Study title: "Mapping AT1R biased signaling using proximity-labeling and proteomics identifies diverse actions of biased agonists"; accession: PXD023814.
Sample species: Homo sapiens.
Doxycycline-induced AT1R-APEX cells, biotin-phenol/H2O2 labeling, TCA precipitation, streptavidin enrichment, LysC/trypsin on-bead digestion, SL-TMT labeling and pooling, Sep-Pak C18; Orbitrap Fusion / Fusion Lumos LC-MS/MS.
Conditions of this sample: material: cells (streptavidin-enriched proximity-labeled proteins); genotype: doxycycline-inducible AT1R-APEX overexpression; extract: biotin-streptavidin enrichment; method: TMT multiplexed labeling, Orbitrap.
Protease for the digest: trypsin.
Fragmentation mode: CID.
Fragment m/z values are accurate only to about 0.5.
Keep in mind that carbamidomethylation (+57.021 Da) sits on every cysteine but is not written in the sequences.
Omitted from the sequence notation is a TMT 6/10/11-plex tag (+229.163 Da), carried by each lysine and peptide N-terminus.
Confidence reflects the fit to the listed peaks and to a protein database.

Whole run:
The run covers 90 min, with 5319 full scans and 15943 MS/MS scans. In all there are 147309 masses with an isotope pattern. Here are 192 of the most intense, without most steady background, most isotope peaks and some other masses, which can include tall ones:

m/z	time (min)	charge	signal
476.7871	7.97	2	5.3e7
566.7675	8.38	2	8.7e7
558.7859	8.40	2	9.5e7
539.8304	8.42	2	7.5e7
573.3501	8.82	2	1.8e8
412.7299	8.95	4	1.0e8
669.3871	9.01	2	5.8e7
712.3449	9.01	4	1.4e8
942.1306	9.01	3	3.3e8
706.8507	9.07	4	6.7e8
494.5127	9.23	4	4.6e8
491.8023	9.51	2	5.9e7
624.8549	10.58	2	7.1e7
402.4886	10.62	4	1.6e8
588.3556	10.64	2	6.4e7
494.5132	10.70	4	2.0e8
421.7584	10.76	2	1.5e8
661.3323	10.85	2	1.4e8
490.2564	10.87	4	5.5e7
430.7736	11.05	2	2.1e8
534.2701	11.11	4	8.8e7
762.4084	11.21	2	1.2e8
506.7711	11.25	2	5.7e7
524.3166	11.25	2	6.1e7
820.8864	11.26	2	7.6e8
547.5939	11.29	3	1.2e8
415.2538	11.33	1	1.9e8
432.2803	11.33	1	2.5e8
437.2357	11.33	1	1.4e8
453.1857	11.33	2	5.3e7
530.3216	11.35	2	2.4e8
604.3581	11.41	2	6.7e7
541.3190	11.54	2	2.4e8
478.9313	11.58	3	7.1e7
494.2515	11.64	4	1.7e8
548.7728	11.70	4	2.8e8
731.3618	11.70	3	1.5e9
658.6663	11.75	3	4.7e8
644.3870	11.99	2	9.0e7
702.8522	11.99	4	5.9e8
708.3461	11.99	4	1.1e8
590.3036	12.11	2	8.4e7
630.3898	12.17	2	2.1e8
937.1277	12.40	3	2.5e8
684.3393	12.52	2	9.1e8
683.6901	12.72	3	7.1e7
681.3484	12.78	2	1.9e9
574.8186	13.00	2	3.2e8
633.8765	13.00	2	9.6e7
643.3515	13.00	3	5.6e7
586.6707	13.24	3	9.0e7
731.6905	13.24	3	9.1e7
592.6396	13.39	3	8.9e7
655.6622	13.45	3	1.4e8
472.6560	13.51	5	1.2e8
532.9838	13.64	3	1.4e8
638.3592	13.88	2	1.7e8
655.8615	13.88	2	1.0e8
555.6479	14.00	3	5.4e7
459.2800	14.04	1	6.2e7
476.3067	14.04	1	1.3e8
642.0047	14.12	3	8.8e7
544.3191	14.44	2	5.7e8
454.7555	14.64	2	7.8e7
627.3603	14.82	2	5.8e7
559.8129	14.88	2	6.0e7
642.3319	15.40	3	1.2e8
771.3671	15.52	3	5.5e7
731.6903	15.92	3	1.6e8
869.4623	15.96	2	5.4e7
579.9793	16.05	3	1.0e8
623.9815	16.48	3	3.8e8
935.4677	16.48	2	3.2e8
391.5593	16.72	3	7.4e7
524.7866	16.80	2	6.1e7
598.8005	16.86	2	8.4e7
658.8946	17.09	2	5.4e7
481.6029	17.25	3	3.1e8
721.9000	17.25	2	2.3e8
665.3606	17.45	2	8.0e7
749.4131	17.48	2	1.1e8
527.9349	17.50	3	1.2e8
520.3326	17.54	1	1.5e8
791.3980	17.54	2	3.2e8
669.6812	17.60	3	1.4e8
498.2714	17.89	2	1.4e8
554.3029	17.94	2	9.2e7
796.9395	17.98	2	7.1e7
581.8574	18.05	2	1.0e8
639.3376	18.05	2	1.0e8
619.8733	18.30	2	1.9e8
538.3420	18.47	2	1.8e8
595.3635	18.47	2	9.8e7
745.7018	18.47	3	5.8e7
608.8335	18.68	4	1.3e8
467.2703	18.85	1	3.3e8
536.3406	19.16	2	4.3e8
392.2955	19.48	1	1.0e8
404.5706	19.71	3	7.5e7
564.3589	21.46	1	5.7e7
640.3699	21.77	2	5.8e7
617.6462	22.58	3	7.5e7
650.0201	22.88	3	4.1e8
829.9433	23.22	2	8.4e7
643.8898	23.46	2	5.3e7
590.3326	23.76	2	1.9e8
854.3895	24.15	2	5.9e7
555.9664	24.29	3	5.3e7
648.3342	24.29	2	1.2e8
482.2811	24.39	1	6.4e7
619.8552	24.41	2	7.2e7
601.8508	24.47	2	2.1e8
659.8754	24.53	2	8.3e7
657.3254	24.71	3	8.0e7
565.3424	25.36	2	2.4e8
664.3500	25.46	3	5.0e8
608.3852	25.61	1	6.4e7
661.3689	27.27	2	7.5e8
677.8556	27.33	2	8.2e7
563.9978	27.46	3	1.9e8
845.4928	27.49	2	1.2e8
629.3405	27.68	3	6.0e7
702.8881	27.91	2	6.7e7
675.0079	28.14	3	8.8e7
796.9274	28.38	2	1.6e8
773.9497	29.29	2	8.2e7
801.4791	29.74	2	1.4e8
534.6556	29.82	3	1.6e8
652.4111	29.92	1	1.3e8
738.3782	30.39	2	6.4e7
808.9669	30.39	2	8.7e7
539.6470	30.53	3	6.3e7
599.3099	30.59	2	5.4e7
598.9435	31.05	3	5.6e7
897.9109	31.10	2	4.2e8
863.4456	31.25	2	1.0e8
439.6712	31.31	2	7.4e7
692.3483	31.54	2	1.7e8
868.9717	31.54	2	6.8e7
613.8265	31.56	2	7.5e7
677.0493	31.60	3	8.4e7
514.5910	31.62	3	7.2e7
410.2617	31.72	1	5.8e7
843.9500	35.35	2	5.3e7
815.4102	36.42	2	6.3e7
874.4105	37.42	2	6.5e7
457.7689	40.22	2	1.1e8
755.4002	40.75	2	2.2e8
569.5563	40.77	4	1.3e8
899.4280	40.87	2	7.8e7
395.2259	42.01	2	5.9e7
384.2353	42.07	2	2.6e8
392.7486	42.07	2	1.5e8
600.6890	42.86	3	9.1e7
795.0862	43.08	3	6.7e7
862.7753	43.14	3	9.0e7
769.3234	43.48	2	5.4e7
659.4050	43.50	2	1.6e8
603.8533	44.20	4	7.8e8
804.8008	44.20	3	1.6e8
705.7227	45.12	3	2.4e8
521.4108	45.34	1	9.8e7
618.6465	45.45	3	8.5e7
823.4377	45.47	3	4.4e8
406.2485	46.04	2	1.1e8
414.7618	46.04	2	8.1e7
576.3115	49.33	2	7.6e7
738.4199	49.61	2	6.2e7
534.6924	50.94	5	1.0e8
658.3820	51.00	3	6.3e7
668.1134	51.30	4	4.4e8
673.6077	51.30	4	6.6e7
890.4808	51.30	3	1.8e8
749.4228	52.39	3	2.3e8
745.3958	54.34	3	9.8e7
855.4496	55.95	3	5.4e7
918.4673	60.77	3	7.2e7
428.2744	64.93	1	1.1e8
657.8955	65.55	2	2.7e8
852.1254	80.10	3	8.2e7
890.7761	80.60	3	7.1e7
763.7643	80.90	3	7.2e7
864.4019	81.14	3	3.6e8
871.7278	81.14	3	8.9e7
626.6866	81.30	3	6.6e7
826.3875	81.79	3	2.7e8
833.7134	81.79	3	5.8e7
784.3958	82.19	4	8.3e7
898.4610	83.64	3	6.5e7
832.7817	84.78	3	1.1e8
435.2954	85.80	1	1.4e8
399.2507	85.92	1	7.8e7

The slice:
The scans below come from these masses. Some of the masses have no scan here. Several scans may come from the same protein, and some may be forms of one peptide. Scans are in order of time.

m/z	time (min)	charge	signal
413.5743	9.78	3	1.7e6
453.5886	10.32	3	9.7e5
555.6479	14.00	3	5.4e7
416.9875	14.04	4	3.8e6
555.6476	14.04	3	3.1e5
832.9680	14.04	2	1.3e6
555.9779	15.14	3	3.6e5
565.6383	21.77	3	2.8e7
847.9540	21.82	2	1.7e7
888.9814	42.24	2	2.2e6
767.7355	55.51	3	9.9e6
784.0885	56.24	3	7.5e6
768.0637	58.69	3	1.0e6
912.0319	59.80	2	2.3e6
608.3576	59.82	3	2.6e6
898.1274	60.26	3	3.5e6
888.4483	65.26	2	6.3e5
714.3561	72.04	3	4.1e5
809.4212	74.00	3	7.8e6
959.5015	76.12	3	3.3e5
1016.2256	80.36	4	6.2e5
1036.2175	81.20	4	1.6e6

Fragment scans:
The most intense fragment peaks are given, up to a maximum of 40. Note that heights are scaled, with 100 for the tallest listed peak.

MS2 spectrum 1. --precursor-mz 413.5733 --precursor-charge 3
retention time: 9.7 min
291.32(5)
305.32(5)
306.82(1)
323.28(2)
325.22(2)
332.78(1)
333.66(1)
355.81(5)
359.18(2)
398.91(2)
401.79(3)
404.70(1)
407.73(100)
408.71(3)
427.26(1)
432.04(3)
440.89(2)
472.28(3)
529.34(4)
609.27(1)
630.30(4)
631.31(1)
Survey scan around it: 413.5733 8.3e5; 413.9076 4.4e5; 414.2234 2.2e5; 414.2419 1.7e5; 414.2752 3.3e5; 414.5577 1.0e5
Putative peptide: ELHTGSLPR
P(correct): 0.95
Protein: Acetyl-CoA carboxylase 1 (ACACA, Q13085)
Annotated peaks:
- 407.73: prec-H2O^3
- 305.32: b3^2
- 355.81: b4^2
- 529.34: y5
- 630.30: y6
- 359.18: b1
- 631.31: y6 isotope

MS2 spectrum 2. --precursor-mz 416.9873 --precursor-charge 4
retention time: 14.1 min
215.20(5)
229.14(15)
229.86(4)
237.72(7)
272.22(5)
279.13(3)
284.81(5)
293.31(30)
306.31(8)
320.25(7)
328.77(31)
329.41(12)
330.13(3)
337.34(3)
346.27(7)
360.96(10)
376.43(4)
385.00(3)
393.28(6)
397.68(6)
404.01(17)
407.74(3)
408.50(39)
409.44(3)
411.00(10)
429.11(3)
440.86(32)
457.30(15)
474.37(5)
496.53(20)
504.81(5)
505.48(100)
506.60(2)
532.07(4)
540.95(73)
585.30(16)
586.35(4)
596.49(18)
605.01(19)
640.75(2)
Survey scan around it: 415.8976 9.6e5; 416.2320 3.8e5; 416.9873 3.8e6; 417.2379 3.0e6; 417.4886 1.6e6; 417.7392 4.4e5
Putative peptide: VQQAELHTGSLPR
P(correct): 0.99
Protein: Acetyl-CoA carboxylase 1 (ACACA, Q13085)
Annotated peaks:
- 505.48: y9^2
- 540.95: y10^2
- 440.86: y8^2
- 293.31: b3^2
- 496.53: y9-H2O^2
- 605.01: y11^2
- 585.30: b3
- 457.30: b2
- 229.14: b2^2
- 329.41: b1
- 360.96: y10^3
- 272.22: y2
- 586.35: b3 isotope

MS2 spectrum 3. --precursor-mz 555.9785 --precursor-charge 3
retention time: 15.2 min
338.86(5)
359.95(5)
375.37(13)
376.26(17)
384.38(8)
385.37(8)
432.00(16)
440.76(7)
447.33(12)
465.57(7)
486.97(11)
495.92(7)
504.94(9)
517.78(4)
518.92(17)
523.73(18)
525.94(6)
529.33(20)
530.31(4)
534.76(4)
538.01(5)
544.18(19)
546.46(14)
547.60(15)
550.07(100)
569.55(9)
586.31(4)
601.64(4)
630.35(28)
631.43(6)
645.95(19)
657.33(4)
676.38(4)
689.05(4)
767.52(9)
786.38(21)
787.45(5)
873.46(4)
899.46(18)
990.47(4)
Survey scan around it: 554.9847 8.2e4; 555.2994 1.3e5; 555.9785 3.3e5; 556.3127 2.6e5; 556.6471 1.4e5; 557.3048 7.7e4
Putative peptide: VQQ(deam)AELHTGSLPR
P(correct): 0.50
Next best: VQ(deam)QAELHTGSLPR [0.40]
The peaks do not settle the modification site.
Protein: Acetyl-CoA carboxylase 1 (ACACA, Q13085)
Annotated peaks, assuming the first:
- 550.07: prec-H2O^3
- 630.35: y6
- 786.38: b5
- 529.33: y5
- 899.46: b6
- 518.92: b7^2
- 432.00: y8-H2O^2
- 375.37: y7-H2O^2
- 767.52: y7
- 569.55: b8^2
- 384.38: y7^2
- 631.43: y6 isotope
- 787.45: b5 isotope
- 657.33: b4
- 530.31: y5 isotope
- 586.31: b3
- 689.05: b11-H2O^2

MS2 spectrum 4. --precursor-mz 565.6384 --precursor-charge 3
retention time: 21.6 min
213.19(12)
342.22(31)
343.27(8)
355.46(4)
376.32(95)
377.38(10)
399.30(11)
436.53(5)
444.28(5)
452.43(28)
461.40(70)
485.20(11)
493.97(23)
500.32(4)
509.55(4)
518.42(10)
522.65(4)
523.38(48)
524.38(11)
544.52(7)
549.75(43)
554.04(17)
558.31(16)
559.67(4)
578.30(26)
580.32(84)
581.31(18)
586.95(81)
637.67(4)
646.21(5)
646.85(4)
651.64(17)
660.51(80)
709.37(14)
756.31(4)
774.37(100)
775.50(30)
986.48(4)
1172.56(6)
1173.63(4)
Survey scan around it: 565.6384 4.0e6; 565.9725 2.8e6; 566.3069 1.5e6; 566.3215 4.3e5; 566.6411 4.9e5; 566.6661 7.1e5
Putative peptide: ITSENPDEGFK
P(correct): 0.99
Protein: Acetyl-CoA carboxylase 1 (ACACA, Q13085) (or a close relative)
Annotated peaks:
- 774.37: b5
- 376.32: y1
- 580.32: y3
- 586.95: b9^2
- 660.51: b10^2 or b4
- 461.40: y6^2
- 523.38: y2
- 775.50: b5 isotope
- 452.43: y6-H2O^2
- 493.97: b7^2
- 581.31: y3 isotope
- 651.64: b10-H2O^2
- 558.31: b8^2
- 709.37: y4
- 485.20: b7-H2O^2 or b7-NH3^2
- 524.38: y2 isotope
- 377.38: y1 isotope
- 518.42: y7^2
- 1172.56: b9
- 436.53: b6^2
- 444.28: b2
- 986.48: b7
- 559.67: prec-H2O^3
- 1173.63: b9 isotope
- 756.31: b5-H2O
- 355.46: y4^2

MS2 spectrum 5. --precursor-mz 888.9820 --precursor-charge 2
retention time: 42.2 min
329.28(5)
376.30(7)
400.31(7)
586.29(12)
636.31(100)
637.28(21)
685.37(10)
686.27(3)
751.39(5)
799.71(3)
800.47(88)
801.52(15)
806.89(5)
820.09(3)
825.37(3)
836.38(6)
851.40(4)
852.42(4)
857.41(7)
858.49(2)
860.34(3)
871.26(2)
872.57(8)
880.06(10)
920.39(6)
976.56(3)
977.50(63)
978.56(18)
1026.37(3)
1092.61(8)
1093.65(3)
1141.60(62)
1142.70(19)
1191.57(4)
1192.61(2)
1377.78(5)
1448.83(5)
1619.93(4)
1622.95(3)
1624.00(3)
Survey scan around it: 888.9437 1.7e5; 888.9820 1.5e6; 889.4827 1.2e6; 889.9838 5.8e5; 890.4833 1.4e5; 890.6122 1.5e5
Putative peptide: VAWVDPEDPYK
P(correct): 0.99
Protein: Acetyl-CoA carboxylase 1 (ACACA, Q13085)
Annotated peaks:
- 636.31: y3
- 800.47: b5
- 977.50: y6
- 1141.60: b8
- 637.28: y3 isotope
- 1142.70: b8 isotope
- 978.56: y6 isotope
- 801.52: b5 isotope
- 586.29: b3
- 685.37: b4
- 880.06: prec-H2O^2
- 1092.61: y7
- 376.30: y1
- 400.31: b2
- 1448.83: y10
- 329.28: b1
- 751.39: y4
- 1377.78: y9
- 1191.57: y8
- 686.27: b4 isotope
- 1093.65: y7 isotope
- 1192.61: y8 isotope

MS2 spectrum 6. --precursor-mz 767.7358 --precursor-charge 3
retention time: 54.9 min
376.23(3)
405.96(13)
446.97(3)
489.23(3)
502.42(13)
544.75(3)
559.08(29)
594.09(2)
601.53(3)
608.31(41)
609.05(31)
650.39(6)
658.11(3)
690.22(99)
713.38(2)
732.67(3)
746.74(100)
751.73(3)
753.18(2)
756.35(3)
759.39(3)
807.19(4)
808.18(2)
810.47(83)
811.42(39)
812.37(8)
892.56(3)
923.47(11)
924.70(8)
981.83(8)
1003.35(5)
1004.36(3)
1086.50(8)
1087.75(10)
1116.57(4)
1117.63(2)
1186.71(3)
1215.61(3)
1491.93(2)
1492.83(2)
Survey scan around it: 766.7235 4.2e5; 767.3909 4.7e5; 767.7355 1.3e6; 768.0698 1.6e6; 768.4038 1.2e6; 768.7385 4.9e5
Putative peptide: ECCQPVLVYIPPQAELR
P(correct): 0.99
Protein: Acetyl-CoA carboxylase 1 (ACACA, Q13085)
Annotated peaks:
- 746.74: b10^2
- 690.22: b9^2
- 810.47: y7
- 608.31: b8^2
- 811.42: y7 isotope
- 559.08: b7^2
- 405.96: y7^2
- 502.42: b6^2
- 923.47: y8
- 1086.50: y9
- 1003.35: b6
- 1116.57: b7
- 807.19: b4
- 1004.36: b6 isotope
- 1215.61: b8
- 713.38: y6
- 1492.83: b10 isotope
- 1491.93: b10
- 1117.63: b7 isotope

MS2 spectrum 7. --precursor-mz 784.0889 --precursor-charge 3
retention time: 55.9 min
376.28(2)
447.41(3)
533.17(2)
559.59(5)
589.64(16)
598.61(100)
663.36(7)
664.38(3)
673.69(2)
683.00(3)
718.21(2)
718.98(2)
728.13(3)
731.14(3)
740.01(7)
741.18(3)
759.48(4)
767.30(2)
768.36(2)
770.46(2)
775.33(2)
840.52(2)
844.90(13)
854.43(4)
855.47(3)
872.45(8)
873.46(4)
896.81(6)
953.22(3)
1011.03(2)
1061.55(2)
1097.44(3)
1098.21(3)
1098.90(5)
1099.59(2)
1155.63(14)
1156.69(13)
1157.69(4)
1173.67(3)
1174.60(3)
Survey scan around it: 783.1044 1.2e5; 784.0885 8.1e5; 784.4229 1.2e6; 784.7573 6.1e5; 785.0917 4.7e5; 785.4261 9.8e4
Putative peptide: TVELSIPADPANLDSEAK with a sodium ion in place of a proton (+21.982 Da); the site is not settled
P(correct): 0.40
Protein: Acetyl-CoA carboxylase 1 (ACACA, Q13085), if the peptide is right
Annotated peaks:
- 598.61: y9^2
- 589.64: y9-H2O^2 or y9-NH3^2
- 1155.63: b9
- 1156.69: b9 isotope
- 844.90: b14^2
- 872.45: b6
- 740.01: y12^2
- 663.36: y4
- 759.48: b5
- 873.46: b6 isotope
- 854.43: b6-H2O
- 447.41: y2
- 664.38: y4 isotope
- 376.28: y1

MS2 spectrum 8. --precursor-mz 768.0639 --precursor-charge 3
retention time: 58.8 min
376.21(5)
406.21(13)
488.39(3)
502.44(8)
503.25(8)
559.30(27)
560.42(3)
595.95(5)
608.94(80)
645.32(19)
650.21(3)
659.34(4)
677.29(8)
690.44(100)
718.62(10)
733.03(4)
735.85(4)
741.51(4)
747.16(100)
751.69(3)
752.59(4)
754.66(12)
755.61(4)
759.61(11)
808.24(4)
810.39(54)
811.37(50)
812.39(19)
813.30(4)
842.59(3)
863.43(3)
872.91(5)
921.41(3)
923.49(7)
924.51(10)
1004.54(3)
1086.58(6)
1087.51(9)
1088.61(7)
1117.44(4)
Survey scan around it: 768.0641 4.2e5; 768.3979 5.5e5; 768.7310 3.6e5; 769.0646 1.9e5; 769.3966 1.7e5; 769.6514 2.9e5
Compared with scan 6, this peptide measures about 0.98 Da heavier. Shared peaks include scan 6's b7^2, b9^2, b10^2, y7, y8 and y9.
Putative peptide: ECCQ(deam)PVLVYIPPQAELR
P(correct): 0.98
Protein: Acetyl-CoA carboxylase 1 (ACACA, Q13085)
Annotated peaks:
- 690.44: b9^2
- 747.16: b10^2
- 608.94: b8^2
- 810.39: y7
- 559.30: b7^2
- 923.49: y8
- 1086.58: y9
- 808.24: b4
- 1117.44: b7
- 488.39: y4
- 1004.54: b6

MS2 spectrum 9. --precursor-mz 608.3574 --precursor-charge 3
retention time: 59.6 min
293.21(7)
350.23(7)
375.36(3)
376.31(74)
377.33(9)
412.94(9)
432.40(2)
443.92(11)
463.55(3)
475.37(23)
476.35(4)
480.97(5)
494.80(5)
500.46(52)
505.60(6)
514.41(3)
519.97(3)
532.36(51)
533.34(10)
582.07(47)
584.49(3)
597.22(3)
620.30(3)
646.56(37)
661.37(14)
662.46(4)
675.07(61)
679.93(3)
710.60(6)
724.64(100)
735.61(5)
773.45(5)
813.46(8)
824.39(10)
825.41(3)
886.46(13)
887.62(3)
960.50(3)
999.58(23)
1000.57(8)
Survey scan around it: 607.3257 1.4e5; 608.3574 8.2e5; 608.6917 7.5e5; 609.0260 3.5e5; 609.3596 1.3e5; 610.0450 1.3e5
Putative peptide: TVDVELIYEGVK
P(correct): 0.99
Protein: Acetyl-CoA carboxylase 1 (ACACA, Q13085)
Annotated peaks:
- 724.64: b11^2
- 376.31: y1
- 675.07: b10^2
- 500.46: b7^2
- 532.36: y3
- 582.07: b8^2
- 646.56: b9^2
- 999.58: b7
- 475.37: y2
- 661.37: y4
- 886.46: b6
- 443.92: b6^2
- 824.39: y5
- 533.34: y3 isotope
- 412.94: y5^2
- 377.33: y1 isotope
- 1000.57: b7 isotope
- 773.45: b5
- 476.35: y2 isotope
- 662.46: y4 isotope
- 514.41: y3-H2O
- 887.62: b6 isotope
- 825.41: y5 isotope

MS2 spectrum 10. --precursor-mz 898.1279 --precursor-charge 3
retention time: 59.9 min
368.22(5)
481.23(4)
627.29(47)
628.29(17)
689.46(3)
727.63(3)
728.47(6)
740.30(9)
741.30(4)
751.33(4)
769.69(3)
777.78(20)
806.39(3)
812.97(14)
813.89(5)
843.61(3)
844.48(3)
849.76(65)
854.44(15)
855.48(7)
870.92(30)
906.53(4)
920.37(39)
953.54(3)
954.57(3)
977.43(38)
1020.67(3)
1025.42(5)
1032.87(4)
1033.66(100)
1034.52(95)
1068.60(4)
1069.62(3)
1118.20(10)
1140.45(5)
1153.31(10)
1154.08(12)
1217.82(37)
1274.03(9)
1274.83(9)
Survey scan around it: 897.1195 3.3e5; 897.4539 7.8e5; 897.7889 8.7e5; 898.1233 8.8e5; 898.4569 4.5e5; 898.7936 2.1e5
Putative peptide: LQVEHPCTEMVADVNLPAAQLQ
P(correct): 0.90
Protein: Acetyl-CoA carboxylase 1 (ACACA, Q13085)
Annotated peaks:
- 1033.66: b16^2
- 627.29: y6
- 920.37: b14^2
- 977.43: b15^2
- 777.78: b11^2
- 628.29: y6 isotope
- 854.44: y8
- 812.97: b12^2
- 1153.31: b19^2
- 1274.03: b21^2
- 740.30: y7
- 855.48: y8 isotope
- 741.30: y7 isotope
- 1068.60: y10
- 953.54: y9
- 1069.62: y10 isotope

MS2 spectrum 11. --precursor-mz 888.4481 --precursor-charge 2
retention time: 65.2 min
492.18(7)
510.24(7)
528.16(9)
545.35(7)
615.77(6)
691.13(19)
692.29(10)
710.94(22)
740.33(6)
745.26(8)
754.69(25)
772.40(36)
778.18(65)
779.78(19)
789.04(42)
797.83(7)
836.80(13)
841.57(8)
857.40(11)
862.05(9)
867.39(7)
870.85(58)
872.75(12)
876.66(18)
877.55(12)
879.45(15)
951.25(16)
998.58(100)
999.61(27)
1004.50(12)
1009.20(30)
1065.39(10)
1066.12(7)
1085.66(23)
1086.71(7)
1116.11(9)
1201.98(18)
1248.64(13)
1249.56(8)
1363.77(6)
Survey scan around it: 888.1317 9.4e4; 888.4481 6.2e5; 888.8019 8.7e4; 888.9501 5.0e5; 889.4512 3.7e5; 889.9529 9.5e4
Putative peptide: LSDGGLLLSYDGSSY
P(correct): 0.90
Protein: Acetyl-CoA carboxylase 1 (ACACA, Q13085)
Annotated peaks:
- 998.58: b8
- 778.18: y7
- 772.40: b6
- 999.61: b8 isotope
- 1085.66: b9
- 691.13: y6
- 879.45: prec-H2O^2
- 1248.64: b10
- 1004.50: y9
- 857.40: a7
- 692.29: y6 isotope
- 528.16: y5
- 1249.56: b10 isotope
- 545.35: b3
- 1086.71: b9 isotope
- 510.24: y5-H2O
- 867.39: b7-H2O
- 1363.77: b11

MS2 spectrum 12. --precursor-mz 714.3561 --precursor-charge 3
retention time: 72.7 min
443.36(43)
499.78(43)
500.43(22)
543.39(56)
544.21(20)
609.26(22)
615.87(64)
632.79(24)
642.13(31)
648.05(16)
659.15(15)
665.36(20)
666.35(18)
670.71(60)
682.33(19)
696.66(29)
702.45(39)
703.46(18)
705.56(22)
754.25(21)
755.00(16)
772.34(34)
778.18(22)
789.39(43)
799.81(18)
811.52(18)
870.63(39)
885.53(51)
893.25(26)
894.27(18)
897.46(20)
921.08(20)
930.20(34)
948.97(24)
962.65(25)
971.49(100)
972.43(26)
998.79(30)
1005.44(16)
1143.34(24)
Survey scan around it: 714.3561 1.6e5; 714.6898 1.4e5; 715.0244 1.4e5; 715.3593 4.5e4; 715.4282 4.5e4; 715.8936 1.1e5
Against scan 11, this peptide measures about 365.16 Da heavier. The peaks in common include that scan's b6. Moved by the same mass: scan 11's y5 to 893.25 (y8 here), y7 to 1143.34 (y10 here).
Putative peptide: LSDGGLLLSYDGSSYTTY
P(correct): 0.90
Protein: Acetyl-CoA carboxylase 1 (ACACA, Q13085)
Annotated peaks:
- 971.49: b17-H2O^2
- 615.87: b10-H2O^2
- 543.39: b9^2
- 885.53: b7
- 443.36: b7^2
- 870.63: b15-H2O^2
- 772.34: b6
- 930.20: b16^2
- 893.25: y8
- 1143.34: y10
- 778.18: y7
- 754.25: b13^2 or b6-H2O
- 921.08: b16-H2O^2
- 682.33: b11^2
- 894.27: y8 isotope
- 659.15: b5

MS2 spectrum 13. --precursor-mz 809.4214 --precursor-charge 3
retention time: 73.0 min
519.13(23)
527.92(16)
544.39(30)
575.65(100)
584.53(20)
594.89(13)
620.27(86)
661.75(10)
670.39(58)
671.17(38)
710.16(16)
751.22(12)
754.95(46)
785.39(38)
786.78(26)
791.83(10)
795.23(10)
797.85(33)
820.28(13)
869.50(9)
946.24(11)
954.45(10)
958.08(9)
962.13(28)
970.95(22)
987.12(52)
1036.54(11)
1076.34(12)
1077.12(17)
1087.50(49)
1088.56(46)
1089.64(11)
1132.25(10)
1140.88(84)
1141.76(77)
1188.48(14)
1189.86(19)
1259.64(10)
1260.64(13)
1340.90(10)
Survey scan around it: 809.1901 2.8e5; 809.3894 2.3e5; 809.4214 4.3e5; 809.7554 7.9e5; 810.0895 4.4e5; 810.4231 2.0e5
Putative peptide: IIEEAPATIATPAVFEHMEQ
P(correct): 0.90
Protein: Acetyl-CoA carboxylase 1 (ACACA, Q13085)
Annotated peaks:
- 620.27: b10^2
- 1140.88: b19^2
- 670.39: b11^2
- 1087.50: y9
- 785.39: b5
- 544.39: y4 or y9^2
- 584.53: b9^2
- 710.16: b12-H2O^2
- 527.92: b8^2
- 1188.48: y10
- 594.89: y10^2
- 820.28: y6
- 1076.34: b18^2
- 1036.54: b8-H2O
- 795.23: b14-H2O^2
- 1259.64: y11

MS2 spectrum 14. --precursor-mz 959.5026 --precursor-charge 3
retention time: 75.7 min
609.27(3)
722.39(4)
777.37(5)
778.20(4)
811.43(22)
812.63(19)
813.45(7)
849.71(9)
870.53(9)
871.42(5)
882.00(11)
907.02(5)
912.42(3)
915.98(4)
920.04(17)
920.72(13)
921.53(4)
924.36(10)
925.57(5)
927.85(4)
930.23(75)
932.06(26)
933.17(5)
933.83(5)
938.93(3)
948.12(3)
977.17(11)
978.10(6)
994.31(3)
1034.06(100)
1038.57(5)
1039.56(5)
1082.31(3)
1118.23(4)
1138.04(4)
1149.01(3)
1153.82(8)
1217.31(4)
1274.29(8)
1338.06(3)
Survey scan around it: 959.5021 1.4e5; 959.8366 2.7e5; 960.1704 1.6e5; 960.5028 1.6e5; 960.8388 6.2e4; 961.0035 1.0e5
Relative to scan 10, this peptide measures about 184.12 Da heavier. Shared peaks include scan 10's b14^2 and b15^2. Moved by the same mass: that scan's y6 to 811.43 (y8 here), y7 to 924.36 (y9 here), y8 to 1038.57 (y10 here).
Putative peptide: LQVEHPCTEMVADVNLPAAQLQIA
P(correct): 0.90
Protein: Acetyl-CoA carboxylase 1 (ACACA, Q13085)
Annotated peaks:
- 811.43: y8
- 920.04: b14^2
- 977.17: b15^2
- 924.36: y9
- 870.53: b13^2
- 1038.57: y10
- 1217.31: b20^2
- 1082.31: b17^2

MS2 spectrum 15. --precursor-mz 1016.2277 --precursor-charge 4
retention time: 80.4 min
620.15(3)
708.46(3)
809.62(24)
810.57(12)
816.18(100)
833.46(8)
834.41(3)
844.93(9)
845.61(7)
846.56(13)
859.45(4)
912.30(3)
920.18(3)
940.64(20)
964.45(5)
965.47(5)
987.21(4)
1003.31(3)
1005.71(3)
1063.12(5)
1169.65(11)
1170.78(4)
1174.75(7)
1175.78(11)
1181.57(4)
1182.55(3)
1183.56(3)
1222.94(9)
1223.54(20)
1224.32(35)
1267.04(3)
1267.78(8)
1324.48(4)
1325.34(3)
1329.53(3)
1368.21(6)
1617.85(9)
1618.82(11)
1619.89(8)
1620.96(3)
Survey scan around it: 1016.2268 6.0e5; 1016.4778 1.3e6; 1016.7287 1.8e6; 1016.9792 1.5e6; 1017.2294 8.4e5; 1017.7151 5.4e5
Putative peptide: IFDEVMGCFSDSPPQSPTFPEAGHTSLYDEDK
P(correct): 0.90
Protein: Acetyl-CoA carboxylase 1 (ACACA, Q13085)
Annotated peaks:
- 816.18: y20^3
- 809.62: b12^2
- 1223.54: y20^2
- 1618.82: b12 isotope
- 844.93: y21^3
- 1617.85: b12
- 833.46: b5
- 1174.75: y19^2
- 964.45: b6
- 912.30: y23^3
- 834.41: b5 isotope

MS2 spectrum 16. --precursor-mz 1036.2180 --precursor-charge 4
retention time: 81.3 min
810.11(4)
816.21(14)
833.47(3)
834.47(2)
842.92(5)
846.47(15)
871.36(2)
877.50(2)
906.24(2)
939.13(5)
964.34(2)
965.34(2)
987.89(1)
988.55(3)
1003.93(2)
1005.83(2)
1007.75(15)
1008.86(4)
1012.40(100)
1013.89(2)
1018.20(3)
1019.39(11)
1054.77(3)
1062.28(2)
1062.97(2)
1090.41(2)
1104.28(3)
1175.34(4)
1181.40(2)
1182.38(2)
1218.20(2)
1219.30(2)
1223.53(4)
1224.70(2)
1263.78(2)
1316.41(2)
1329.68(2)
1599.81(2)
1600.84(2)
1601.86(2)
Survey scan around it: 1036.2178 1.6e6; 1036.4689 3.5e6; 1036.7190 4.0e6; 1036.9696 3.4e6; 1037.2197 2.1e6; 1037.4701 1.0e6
Putative peptide: unidentified

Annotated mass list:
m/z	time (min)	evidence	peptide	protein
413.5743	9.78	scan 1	ELHTGSLPR	ACACA
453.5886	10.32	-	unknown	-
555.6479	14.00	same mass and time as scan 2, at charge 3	VQQAELHTGSLPR	ACACA
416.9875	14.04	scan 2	VQQAELHTGSLPR	ACACA
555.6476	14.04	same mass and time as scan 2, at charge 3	VQQAELHTGSLPR	ACACA
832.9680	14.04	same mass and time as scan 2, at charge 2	VQQAELHTGSLPR	ACACA
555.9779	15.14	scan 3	VQQ(deam)AELHTGSLPR (site uncertain)	ACACA
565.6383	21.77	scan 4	ITSENPDEGFK	ACACA (or a close relative)
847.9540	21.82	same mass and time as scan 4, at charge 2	ITSENPDEGFK	ACACA (or a close relative)
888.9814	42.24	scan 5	VAWVDPEDPYK	ACACA
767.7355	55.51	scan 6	ECCQPVLVYIPPQAELR	ACACA
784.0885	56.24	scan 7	TVELSIPADPANLDSEAK plus a sodium ion in place of a proton (+21.982 Da), site not determined (only a guess)	ACACA, if the peptide is right
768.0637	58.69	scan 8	ECCQ(deam)PVLVYIPPQAELR	ACACA
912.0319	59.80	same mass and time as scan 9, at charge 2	TVDVELIYEGVK	ACACA
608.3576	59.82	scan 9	TVDVELIYEGVK	ACACA
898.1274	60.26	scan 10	LQVEHPCTEMVADVNLPAAQLQ	ACACA
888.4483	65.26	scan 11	LSDGGLLLSYDGSSY	ACACA
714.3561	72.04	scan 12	LSDGGLLLSYDGSSYTTY	ACACA
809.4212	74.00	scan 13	IIEEAPATIATPAVFEHMEQ	ACACA
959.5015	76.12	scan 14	LQVEHPCTEMVADVNLPAAQLQIA	ACACA
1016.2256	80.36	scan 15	IFDEVMGCFSDSPPQSPTFPEAGHTSLYDEDK	ACACA
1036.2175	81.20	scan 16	unknown	-

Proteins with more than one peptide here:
- Scans 1, 2, 3, 4, 5, 6, 8, 9, 10, 11, 12, 13, 14 and 15: 12 peptides of Acetyl-CoA carboxylase 1 (ACACA, Q13085). These scans cover residues 387-406, 442-465, 510-520, 669-680, 709-726, 826-838, 1248-1279, 1736-1746 and 2073-2089 of its 2346 residues. 1 of the peptides could also come from a close relative. Scan 7 may belong here too.